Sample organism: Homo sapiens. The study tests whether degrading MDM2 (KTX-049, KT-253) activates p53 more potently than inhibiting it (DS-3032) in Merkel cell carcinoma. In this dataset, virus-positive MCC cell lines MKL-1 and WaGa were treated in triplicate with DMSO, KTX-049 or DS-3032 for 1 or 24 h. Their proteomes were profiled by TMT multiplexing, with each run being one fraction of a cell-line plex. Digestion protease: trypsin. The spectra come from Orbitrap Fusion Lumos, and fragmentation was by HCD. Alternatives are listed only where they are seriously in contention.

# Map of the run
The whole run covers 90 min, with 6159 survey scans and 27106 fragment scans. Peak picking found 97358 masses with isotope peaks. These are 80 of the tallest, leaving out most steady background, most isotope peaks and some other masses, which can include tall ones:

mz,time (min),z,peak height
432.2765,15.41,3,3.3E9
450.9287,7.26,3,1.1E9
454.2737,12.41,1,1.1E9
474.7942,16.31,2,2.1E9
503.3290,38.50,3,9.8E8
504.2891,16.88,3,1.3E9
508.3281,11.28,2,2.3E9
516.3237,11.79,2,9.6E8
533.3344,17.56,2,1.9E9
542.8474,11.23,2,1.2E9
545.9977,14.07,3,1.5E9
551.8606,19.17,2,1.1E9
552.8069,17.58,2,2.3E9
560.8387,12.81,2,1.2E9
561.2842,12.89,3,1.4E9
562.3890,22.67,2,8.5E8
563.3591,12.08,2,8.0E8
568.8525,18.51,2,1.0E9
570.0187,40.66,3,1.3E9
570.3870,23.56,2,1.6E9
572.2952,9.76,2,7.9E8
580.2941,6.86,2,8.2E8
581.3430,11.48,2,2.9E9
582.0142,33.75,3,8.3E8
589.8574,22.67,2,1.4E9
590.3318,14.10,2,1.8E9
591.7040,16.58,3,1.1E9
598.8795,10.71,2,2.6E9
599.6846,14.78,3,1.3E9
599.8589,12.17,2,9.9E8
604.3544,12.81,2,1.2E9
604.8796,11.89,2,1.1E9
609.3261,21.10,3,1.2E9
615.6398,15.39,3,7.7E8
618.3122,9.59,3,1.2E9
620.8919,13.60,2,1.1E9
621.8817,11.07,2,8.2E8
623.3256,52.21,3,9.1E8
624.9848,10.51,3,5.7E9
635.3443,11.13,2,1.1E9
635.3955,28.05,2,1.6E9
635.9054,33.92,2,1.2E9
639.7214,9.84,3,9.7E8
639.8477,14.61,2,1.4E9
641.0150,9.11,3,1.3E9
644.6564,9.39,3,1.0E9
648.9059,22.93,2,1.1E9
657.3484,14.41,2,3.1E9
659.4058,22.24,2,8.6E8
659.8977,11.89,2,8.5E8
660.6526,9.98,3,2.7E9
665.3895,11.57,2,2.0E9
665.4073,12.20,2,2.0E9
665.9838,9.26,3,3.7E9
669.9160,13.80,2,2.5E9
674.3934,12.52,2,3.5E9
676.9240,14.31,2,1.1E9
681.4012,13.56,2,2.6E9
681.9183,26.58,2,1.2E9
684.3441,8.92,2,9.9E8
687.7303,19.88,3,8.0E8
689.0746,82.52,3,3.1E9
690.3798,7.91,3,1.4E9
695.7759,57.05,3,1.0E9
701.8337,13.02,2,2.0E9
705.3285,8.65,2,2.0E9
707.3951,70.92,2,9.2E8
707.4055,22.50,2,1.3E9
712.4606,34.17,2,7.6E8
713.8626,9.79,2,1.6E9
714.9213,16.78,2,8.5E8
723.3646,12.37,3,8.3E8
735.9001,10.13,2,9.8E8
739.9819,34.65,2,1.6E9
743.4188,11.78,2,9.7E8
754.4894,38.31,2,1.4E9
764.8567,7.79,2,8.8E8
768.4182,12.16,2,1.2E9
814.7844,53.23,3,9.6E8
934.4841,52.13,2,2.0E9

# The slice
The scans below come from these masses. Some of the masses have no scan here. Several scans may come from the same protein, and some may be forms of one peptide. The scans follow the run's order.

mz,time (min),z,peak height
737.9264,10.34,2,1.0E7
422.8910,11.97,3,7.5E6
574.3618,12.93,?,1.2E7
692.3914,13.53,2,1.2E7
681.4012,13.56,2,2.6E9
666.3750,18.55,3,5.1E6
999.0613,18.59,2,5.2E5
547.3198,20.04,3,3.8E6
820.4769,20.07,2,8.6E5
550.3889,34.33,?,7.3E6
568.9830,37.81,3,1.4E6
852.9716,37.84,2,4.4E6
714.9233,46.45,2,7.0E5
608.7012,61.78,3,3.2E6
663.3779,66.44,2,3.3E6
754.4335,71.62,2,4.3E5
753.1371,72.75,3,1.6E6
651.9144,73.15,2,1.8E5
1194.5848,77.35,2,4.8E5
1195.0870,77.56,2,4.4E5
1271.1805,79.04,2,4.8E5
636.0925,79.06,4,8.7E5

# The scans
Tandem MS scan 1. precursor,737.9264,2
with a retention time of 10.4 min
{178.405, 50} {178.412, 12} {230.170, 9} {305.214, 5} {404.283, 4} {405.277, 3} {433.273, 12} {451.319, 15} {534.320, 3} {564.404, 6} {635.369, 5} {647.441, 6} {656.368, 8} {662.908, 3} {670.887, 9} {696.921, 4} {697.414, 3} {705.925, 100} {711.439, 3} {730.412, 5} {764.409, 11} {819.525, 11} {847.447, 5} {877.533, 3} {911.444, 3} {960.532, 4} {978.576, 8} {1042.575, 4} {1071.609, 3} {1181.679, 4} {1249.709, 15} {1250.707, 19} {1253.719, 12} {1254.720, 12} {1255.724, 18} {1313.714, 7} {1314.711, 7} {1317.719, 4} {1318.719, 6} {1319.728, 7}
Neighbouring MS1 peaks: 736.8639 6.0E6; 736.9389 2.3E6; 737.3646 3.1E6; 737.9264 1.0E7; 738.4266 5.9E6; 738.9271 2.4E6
ID: [TMTpro]-QTTEM[Oxidation]LK[TMTpro], very strong, 99%
From: RanBP-type and C3HC4-type zinc finger-containing protein 1 (RBCK1, Q9BYM8)
Annotated peaks: cleaved tag at 305.214 | a1 at 405.277 | b1 at 433.273 | y1 at 451.319 | b2 at 534.320 | y2 at 564.404 | b3 at 635.369 | y3-CH4SO at 647.441 | prec-CH4SO++ at 705.925 | y3 at 711.439 | b4 at 764.409 | b5-CH4SO at 847.447 | y5-CH4SO at 877.533 | b5 at 911.444 | b6-CH4SO at 960.532 | y6-CH4SO at 978.576 | y6 at 1042.575

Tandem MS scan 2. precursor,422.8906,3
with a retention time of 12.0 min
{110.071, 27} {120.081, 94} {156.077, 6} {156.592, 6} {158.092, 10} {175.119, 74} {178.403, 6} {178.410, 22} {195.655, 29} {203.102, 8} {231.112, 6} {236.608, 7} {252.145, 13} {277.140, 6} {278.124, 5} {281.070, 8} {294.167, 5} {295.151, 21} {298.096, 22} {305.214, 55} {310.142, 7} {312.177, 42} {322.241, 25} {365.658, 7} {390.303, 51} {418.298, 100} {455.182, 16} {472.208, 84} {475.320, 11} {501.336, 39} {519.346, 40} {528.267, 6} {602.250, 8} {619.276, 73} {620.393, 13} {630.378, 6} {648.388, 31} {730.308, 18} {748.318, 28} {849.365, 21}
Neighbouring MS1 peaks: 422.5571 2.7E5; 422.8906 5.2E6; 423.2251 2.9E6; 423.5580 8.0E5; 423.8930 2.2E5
ID: [TMTpro]-ITEFC[Carbamidomethyl]HR, very strong, 99%
From: Protein disulfide-isomerase (P4HB, P07237)
Annotated peaks: imm(H) at 110.071 | imm(F) at 120.081 | y2++ at 156.592 | y1-NH3 at 158.092 | y1 at 175.119 | y3++ at 236.608 | y2-H2O at 294.167 | y2-NH3 at 295.151 | internal C[Carbamidomethyl]H at 298.096 | cleaved tag at 305.214 | y4++ at 310.142 | y2 at 312.177 | y5-H2O++ at 365.658 | a1 at 390.303 | b1 at 418.298 | y3-NH3 at 455.182 | y3 at 472.208 | b2-H2O at 501.336 | b2 at 519.346 | y4-NH3 at 602.250 | y4 at 619.276 | a3 at 620.393 | b3-H2O at 630.378 | b3 at 648.388 | y5-H2O at 730.308 | y5 at 748.318 | y6 at 849.365

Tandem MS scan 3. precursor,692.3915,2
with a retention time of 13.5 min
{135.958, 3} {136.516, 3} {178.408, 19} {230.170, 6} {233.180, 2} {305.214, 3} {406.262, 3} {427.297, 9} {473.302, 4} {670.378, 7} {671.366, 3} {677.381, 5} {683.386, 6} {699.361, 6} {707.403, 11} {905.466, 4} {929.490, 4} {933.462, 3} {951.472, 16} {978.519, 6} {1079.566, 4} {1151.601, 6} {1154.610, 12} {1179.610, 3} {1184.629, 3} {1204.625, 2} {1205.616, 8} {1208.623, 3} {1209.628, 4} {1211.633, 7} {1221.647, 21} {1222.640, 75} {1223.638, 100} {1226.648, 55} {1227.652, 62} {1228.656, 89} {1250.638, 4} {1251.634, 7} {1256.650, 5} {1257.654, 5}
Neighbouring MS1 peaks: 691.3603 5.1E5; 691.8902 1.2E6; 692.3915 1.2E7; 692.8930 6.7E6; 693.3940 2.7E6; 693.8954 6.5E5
ID: [TMTpro]-TAAESFK[TMTpro], carrying a sodium ion in place of a proton (+21.982 Da) at an undetermined site, very weak, 35%
From: Protein disulfide-isomerase (P4HB, P07237), if the peptide is right
Annotated peaks: cleaved tag at 305.214 | b1 at 406.262 | a4 at 671.366 | prec-H2O++ at 683.386 | b4 at 699.361 | a6 at 905.466 | b6 at 933.462 | y6 at 978.519

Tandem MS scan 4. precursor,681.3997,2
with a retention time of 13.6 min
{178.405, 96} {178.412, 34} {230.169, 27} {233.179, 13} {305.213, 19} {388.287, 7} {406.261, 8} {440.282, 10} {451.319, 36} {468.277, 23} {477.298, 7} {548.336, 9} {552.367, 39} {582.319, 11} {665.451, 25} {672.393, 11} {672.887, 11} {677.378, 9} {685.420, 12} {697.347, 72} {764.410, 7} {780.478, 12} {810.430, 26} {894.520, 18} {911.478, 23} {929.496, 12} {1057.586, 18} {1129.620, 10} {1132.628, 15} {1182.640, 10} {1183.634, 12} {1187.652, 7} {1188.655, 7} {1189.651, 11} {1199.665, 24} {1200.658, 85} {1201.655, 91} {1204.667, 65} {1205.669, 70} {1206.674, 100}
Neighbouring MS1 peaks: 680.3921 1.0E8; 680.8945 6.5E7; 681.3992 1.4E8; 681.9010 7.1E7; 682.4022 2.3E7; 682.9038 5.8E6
ID: [TMTpro]-TAAESFK[TMTpro], strong, 90%
From: Protein disulfide-isomerase (P4HB, P07237)
Annotated peaks: cleaved tag at 305.213 | b1 at 406.261 | y1 at 451.319 | b2 at 477.298 | b3 at 548.336 | prec-H2O++ at 672.393 | prec-NH3++ at 672.887 | b4 at 677.378 | y3 at 685.420 | b5 at 764.410 | b6 at 911.478

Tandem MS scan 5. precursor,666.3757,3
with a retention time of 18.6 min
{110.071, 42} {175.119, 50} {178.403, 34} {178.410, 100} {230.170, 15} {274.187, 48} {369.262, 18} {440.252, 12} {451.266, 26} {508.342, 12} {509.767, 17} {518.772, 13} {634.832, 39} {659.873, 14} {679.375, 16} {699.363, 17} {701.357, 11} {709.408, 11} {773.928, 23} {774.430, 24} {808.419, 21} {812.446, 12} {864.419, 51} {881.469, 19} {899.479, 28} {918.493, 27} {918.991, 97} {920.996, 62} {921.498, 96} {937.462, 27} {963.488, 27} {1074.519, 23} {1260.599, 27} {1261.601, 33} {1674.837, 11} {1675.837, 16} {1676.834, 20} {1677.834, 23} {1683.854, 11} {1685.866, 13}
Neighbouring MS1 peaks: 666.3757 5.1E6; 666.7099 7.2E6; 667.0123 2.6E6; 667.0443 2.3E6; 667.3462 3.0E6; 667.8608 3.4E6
ID: [TMTpro]-K[TMTpro]WHEEVEIYR, very strong, 99%
From: Apolipoprotein A-I (APOA1, P15497, Bos taurus), a common contaminant
Annotated peaks: imm(H) at 110.071 | y1 at 175.119 | b1++ at 369.262 | y3 at 451.266 | b5++ at 659.873 | y5 at 679.375 | b6++ at 709.408 | b7++ at 773.928 | b7++ isotope at 774.430 | y6 at 808.419 | y7 at 937.462 | y8 at 1074.519 | y9 at 1260.599 | y9 isotope at 1261.601
Probably mixed in: [TMTpro]-GSYSLSHVYTPNDVR [z=3] - y2 at 274.187 | b4 at 699.363 | y6 at 701.357 | b5 at 812.446 | y7 at 864.419 | b6 at 899.479 | y8 at 963.488

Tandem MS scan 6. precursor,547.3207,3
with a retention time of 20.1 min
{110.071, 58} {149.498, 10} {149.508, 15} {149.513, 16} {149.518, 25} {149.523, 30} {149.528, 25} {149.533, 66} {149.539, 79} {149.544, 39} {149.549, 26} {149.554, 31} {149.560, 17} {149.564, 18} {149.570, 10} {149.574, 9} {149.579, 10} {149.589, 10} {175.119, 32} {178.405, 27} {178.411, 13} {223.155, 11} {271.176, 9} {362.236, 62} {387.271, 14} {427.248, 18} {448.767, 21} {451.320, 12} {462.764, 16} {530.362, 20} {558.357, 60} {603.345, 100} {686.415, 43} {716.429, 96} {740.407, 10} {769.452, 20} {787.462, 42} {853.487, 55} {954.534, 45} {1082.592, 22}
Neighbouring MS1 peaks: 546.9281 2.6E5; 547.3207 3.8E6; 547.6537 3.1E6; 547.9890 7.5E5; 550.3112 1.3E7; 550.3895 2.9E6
ID: [TMTpro]-GPVQTHISEVIR, very strong, 99%
From: Serine/threonine-protein phosphatase 6 regulatory subunit 2 (PPP6R2, O75170)
Annotated peaks: imm(H) at 110.071 | y1 at 175.119 | y2-NH3 at 271.176 | b1 at 362.236 | y3 at 387.271 | y7++ at 427.248 | b6++ at 462.764 | a3 at 530.362 | b3 at 558.357 | y5 at 603.345 | b4 at 686.415 | y6 at 716.429 | b5-H2O at 769.452 | b5 at 787.462 | y7 at 853.487 | y8 at 954.534 | y9 at 1082.592

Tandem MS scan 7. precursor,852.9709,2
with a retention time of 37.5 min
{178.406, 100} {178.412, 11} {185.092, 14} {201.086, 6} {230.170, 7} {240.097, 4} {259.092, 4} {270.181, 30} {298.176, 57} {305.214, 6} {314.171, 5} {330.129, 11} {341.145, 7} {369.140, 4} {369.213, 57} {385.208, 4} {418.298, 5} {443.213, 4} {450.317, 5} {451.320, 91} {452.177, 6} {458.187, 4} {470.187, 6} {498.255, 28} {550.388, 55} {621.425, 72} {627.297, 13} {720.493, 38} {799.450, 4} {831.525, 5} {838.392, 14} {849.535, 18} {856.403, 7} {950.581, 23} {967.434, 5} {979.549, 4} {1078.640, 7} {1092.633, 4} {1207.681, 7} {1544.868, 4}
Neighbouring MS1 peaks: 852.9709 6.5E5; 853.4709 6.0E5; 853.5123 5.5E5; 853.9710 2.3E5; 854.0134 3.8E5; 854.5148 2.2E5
ID: [Acetyl]-AALAEEQTEVAVK[TMTpro], very strong, 99%
From: Transcription initiation factor TFIID subunit 5 (TAF5, Q15542)
Annotated peaks: b2 at 185.092 | internal AE at 201.086 | internal EE at 259.092 | a3 at 270.181 | b3 at 298.176 | cleaved tag at 305.214 | internal LAE at 314.171 | internal AEE at 330.129 | b4 at 369.213 | internal ALAE at 385.208 | internal LAEE at 443.213 | y1 at 451.320 | internal AEEQ at 458.187 | b5 at 498.255 | y2 at 550.388 | y3 at 621.425 | b6 at 627.297 | y4 at 720.493 | y5-H2O at 831.525 | b8-H2O at 838.392 | y5 at 849.535 | b8 at 856.403 | y6 at 950.581 | b9-H2O at 967.434 | y7 at 1078.640 | y8 at 1207.681

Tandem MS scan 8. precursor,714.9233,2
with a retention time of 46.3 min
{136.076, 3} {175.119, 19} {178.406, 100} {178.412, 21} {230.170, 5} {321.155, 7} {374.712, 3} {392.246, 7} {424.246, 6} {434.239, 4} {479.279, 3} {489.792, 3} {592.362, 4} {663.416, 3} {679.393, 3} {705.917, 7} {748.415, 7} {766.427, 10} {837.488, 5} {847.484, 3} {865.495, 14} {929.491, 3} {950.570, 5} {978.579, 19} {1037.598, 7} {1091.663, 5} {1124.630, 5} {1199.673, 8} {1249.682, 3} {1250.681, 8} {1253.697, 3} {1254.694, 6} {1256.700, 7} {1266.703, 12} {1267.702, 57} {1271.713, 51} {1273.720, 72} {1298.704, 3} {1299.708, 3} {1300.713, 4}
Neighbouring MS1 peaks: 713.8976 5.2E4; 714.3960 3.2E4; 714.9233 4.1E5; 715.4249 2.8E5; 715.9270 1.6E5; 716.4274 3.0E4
ID: [TMTpro]-SSLSSVLLYR, very strong, 99%
From: Serine/threonine-protein kinase 11-interacting protein (STK11IP, Q8N1F8)
Annotated peaks: imm(Y) at 136.076 | y1 at 175.119 | y2-NH3 at 321.155 | b1 at 392.246 | y3-NH3 at 434.239 | b2 at 479.279 | b3 at 592.362 | y5 at 663.416 | b4 at 679.393 | prec-H2O++ at 705.917 | b5-H2O at 748.415 | b5 at 766.427 | y7 at 837.488 | b6-H2O at 847.484 | b6 at 865.495 | y8 at 950.570 | b7 at 978.579 | y9 at 1037.598 | b8 at 1091.663

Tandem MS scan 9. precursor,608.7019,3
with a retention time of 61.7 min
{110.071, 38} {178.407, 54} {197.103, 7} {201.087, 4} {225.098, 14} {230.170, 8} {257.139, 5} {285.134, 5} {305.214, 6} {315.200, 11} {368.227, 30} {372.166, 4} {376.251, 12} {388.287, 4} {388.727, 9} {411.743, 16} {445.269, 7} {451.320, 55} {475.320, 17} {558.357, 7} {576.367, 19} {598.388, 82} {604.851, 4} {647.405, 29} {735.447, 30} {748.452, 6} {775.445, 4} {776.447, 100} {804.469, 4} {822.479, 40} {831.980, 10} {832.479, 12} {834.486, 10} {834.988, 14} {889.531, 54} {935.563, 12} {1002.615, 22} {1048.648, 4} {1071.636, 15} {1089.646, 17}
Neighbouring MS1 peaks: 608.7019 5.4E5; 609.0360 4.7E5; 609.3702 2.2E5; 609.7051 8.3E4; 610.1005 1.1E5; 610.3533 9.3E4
ID: [TMTpro]-AVTAELLSHFK[TMTpro], very strong, 99%
From: Ethanolamine-phosphate cytidylyltransferase (PCYT2, Q99447)
Annotated peaks: imm(H) at 110.071 | internal SH-CO at 197.103 | internal AE at 201.087 | internal SH at 225.098 | internal HF-CO at 257.139 | internal HF at 285.134 | cleaved tag at 305.214 | y3++ at 368.227 | internal SHF at 372.166 | b1 at 376.251 | y4++ at 411.743 | y1 at 451.320 | b2 at 475.320 | b3-H2O at 558.357 | b3 at 576.367 | y2 at 598.388 | b9-H2O++ at 604.851 | b4 at 647.405 | y3 at 735.447 | a5 at 748.452 | b5 at 776.447 | y4-H2O at 804.469 | y4 at 822.479 | b6 at 889.531 | y5 at 935.563 | b7 at 1002.615 | y6 at 1048.648 | b8-H2O at 1071.636 | b8 at 1089.646

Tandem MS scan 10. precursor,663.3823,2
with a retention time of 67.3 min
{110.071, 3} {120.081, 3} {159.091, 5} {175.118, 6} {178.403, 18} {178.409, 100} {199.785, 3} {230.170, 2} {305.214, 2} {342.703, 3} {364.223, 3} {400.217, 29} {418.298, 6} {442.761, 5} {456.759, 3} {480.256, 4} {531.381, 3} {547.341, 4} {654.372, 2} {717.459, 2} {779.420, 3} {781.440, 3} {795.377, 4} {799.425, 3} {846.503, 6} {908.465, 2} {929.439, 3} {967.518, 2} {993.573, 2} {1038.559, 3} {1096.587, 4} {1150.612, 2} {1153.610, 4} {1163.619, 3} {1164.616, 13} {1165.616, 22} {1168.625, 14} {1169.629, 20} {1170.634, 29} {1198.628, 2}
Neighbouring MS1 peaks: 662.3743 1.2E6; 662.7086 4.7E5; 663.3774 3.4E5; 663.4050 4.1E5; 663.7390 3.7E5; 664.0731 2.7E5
ID: [TMTpro]-LESFWALR, strong, 90%
From: Serine/threonine-protein kinase 11-interacting protein (STK11IP, Q8N1F8)
Annotated peaks: imm(F) at 120.081 | imm(W) at 159.091 | y1 at 175.118 | cleaved tag at 305.214 | b1 at 418.298 | b2 at 547.341 | prec-H2O++ at 654.372 | y6 at 779.420 | b4 at 781.440 | y7 at 908.465 | b5 at 967.518 | b6 at 1038.559

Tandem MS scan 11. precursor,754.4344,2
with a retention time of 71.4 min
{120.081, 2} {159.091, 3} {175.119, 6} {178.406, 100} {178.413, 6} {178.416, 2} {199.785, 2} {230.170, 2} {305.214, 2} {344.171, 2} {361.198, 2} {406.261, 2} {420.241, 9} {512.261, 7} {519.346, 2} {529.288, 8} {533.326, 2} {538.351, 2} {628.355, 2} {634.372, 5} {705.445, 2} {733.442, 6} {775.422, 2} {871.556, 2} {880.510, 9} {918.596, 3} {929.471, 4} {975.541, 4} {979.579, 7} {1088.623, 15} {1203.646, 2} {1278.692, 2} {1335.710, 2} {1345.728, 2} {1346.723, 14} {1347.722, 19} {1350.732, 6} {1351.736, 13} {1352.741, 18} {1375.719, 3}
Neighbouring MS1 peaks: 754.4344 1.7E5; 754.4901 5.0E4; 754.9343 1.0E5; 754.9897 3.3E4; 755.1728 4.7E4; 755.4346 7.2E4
ID: [TMTpro]-DITVFVPAWR, very strong, 99%
From: Probable ribonuclease ZC3H12B (ZC3H12B, Q5HYM0) (or a close relative)
Annotated peaks: imm(F) at 120.081 | imm(W) at 159.091 | y1 at 175.119 | cleaved tag at 305.214 | y2-NH3 at 344.171 | y2 at 361.198 | b1 at 420.241 | y4-NH3 at 512.261 | y4 at 529.288 | b2 at 533.326 | y5 at 628.355 | b3 at 634.372 | a4 at 705.445 | b4 at 733.442 | y6 at 775.422 | b5 at 880.510 | y8 at 975.541 | b6 at 979.579 | y9 at 1088.623

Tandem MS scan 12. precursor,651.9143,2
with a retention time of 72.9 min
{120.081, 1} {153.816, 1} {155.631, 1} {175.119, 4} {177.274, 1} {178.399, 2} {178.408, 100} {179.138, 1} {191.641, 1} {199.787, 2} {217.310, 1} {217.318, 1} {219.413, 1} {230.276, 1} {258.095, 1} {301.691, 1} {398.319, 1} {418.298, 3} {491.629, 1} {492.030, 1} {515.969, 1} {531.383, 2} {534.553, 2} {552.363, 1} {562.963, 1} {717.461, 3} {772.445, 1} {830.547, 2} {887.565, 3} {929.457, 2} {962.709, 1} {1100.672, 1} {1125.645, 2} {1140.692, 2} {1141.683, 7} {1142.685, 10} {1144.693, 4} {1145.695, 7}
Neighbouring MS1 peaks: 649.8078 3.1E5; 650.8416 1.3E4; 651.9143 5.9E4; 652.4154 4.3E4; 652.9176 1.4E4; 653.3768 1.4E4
ID: [TMTpro]-LLWIGLQR, strong, 90%
From: Endosialin (CD248, Q9HCU0)
Annotated peaks: y1 at 175.119 | b1 at 418.298 | b2 at 531.383 | b3 at 717.461 | y6 at 772.445 | b4 at 830.547 | b5 at 887.565

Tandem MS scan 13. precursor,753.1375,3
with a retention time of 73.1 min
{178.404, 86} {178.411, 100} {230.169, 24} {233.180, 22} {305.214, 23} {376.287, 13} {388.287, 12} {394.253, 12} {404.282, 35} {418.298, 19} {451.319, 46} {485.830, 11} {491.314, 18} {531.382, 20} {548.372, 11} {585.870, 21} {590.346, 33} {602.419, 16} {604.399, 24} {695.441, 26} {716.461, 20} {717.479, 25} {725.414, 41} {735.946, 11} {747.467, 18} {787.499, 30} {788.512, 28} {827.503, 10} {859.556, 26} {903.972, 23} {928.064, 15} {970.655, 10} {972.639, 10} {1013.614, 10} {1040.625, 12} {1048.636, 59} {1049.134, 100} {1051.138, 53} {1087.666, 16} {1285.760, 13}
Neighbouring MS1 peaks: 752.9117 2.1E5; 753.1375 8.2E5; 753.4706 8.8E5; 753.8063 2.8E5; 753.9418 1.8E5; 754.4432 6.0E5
ID: [TMTpro]-VSILAAIDEASK[TMTpro]K[TMTpro], very strong, 99%
From: Apolipoprotein A-I (APOA1, P15497, Bos taurus), a common contaminant
Annotated peaks: cleaved tag at 305.214 | a1 at 376.287 | b1 at 404.282 | y1 at 451.319 | y3++ at 485.830 | b2 at 491.314 | y5++ at 585.870 | b3 at 604.399 | b4 at 717.479 | prec-NH3+++ at 747.467 | b5 at 788.512 | y10++ at 827.503 | b6 at 859.556 | y3 at 970.655 | b7 at 972.639 | b8 at 1087.666 | y6 at 1285.760

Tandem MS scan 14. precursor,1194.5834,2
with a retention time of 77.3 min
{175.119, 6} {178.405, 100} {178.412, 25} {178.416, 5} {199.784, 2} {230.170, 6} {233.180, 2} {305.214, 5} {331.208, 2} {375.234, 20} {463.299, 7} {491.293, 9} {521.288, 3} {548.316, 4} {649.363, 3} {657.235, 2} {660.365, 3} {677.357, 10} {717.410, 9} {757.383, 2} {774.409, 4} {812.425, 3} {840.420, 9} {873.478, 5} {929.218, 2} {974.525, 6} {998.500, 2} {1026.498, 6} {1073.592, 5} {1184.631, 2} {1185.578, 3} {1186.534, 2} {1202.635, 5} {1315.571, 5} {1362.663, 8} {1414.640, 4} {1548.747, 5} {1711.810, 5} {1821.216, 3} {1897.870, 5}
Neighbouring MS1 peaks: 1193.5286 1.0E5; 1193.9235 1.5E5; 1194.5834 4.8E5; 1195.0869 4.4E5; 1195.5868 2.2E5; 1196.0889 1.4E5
ID: [TMTpro]-WGEYWC[Carbamidomethyl]EVTVNGLDTVR, very strong, 99%
From: Large ribosomal subunit protein bL9m (MRPL9, Q9BYD2)
Annotated peaks: y1 at 175.119 | cleaved tag at 305.214 | y3 at 375.234 | a1 at 463.299 | b1 at 491.293 | b2 at 548.316 | a3 at 649.363 | y6 at 660.365 | b3 at 677.357 | y7-NH3 at 757.383 | y7 at 774.409 | a4 at 812.425 | b4 at 840.420 | y8 at 873.478 | y9 at 974.525 | a5 at 998.500 | b5 at 1026.498 | y10 at 1073.592 | y11-H2O at 1184.631 | prec-H2O++ at 1185.578 | b6 at 1186.534 | y11 at 1202.635 | b7 at 1315.571 | y12 at 1362.663 | b8 at 1414.640 | y13 at 1548.747 | y14 at 1711.810 | y16 at 1897.870

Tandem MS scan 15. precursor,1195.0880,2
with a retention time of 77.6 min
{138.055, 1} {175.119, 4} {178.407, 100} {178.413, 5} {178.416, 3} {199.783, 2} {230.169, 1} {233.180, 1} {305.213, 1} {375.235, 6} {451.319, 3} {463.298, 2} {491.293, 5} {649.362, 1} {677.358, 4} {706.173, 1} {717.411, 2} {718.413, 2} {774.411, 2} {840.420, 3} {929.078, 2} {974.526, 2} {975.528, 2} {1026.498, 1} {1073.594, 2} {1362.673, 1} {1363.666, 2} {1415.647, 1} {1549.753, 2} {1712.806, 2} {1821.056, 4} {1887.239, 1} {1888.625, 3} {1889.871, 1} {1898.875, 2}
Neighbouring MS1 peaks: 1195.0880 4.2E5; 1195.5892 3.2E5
ID: [TMTpro]-WGEYWC[Carbamidomethyl]EVTVNGLDTVR isolated at M+1, very strong, 99%
From: Large ribosomal subunit protein bL9m (MRPL9, Q9BYD2)
Annotated peaks: y1 at 175.119 | cleaved tag at 305.213 | y3 at 375.235 | a1 at 463.298 | b1 at 491.293 | a3 at 649.362 | b3 at 677.358 | y7 at 774.411 | b4 at 840.420 | y9 at 974.526 | y9 isotope at 975.528 | b5 at 1026.498 | y10 at 1073.594 | y12 at 1362.673 | y12 isotope at 1363.666

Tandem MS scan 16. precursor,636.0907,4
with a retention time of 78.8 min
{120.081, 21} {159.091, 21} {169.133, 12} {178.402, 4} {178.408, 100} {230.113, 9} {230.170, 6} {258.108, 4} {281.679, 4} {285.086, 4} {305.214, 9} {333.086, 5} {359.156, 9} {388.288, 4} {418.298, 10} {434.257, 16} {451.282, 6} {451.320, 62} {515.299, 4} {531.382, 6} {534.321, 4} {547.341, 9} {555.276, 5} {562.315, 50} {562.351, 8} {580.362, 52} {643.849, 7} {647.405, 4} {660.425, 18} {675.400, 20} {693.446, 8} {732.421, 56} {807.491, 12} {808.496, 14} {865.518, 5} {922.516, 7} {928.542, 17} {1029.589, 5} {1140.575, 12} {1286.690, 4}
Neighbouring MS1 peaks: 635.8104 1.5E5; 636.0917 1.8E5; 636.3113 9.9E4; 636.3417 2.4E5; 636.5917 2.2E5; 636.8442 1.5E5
ID: [TMTpro]-EQLGPVTQEFWDNLEK[TMTpro], very strong, 99%
From: Apolipoprotein A-I (APOA1, P15497, Bos taurus), a common contaminant
Annotated peaks: imm(F) at 120.081 | imm(W) at 159.091 | internal TQ at 230.113 | internal QE at 258.108 | y2-H2O++ at 281.679 | cleaved tag at 305.214 | internal TQE at 359.156 | b1 at 434.257 | y1 at 451.320 | a2 at 534.321 | internal PVTQE at 555.276 | b2 at 562.315 | y2-H2O at 562.351 | y2 at 580.362 | a3 at 647.405 | b3 at 675.400 | y3 at 693.446 | b4 at 732.421 | y4 at 807.491 | y5 at 922.516 | b6 at 928.542 | b7 at 1029.589 | b9 at 1286.690

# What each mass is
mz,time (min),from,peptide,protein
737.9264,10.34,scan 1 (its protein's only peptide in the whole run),[TMTpro]-QTTEM[Oxidation]LK[TMTpro],RBCK1 (rests on one peptide)
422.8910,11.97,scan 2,[TMTpro]-ITEFC[Carbamidomethyl]HR,P4HB
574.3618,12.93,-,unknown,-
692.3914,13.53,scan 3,"[TMTpro]-TAAESFK[TMTpro], carrying a sodium ion in place of a proton (+21.982 Da) at an undetermined site (only a guess)","P4HB, if the peptide is right"
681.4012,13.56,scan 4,[TMTpro]-TAAESFK[TMTpro],P4HB
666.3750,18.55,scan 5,[TMTpro]-K[TMTpro]WHEEVEIYR,"APOA1 of Bos taurus, a contaminant"
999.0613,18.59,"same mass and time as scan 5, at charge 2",[TMTpro]-K[TMTpro]WHEEVEIYR,"APOA1 of Bos taurus, a contaminant"
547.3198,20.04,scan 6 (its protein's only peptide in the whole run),[TMTpro]-GPVQTHISEVIR,PPP6R2 (rests on one peptide)
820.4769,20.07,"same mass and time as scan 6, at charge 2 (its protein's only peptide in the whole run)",[TMTpro]-GPVQTHISEVIR,PPP6R2 (rests on one peptide)
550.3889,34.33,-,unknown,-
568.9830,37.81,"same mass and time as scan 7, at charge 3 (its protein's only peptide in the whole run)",[Acetyl]-AALAEEQTEVAVK[TMTpro],TAF5 (rests on one peptide)
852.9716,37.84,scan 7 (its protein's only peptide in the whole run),[Acetyl]-AALAEEQTEVAVK[TMTpro],TAF5 (rests on one peptide)
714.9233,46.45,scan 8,[TMTpro]-SSLSSVLLYR,STK11IP
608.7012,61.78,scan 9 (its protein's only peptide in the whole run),[TMTpro]-AVTAELLSHFK[TMTpro],PCYT2 (rests on one peptide)
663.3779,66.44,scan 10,[TMTpro]-LESFWALR,STK11IP
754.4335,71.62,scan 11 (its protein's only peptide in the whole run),[TMTpro]-DITVFVPAWR,ZC3H12B (or a close relative) (rests on one peptide)
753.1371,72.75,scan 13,[TMTpro]-VSILAAIDEASK[TMTpro]K[TMTpro],"APOA1 of Bos taurus, a contaminant"
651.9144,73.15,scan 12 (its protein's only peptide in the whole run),[TMTpro]-LLWIGLQR,CD248 (rests on one peptide)
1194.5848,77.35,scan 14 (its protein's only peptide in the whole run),[TMTpro]-WGEYWC[Carbamidomethyl]EVTVNGLDTVR,MRPL9 (rests on one peptide)
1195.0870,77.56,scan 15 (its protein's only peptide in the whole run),[TMTpro]-WGEYWC[Carbamidomethyl]EVTVNGLDTVR isolated at M+1,MRPL9 (rests on one peptide)
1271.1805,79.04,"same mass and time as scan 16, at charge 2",[TMTpro]-EQLGPVTQEFWDNLEK[TMTpro],"APOA1 of Bos taurus, a contaminant"
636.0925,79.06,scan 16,[TMTpro]-EQLGPVTQEFWDNLEK[TMTpro],"APOA1 of Bos taurus, a contaminant"

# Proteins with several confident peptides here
- Scans 2 and 4: 2 peptides of Protein disulfide-isomerase (P4HB, P07237). These scans cover residues 277-283 and 339-345 of its 508 residues. Scan 3 may belong here too.
- Scans 5, 13 and 16: 3 peptides of Apolipoprotein A-I (APOA1, P15497, Bos taurus), a common contaminant. These scans cover residues 85-100, 130-139 and 249-261 of its 265 residues.
- Scans 8 and 10: 2 peptides of Serine/threonine-protein kinase 11-interacting protein (STK11IP, Q8N1F8). These scans cover residues 1017-1026 and 1043-1050 of its 1088 residues.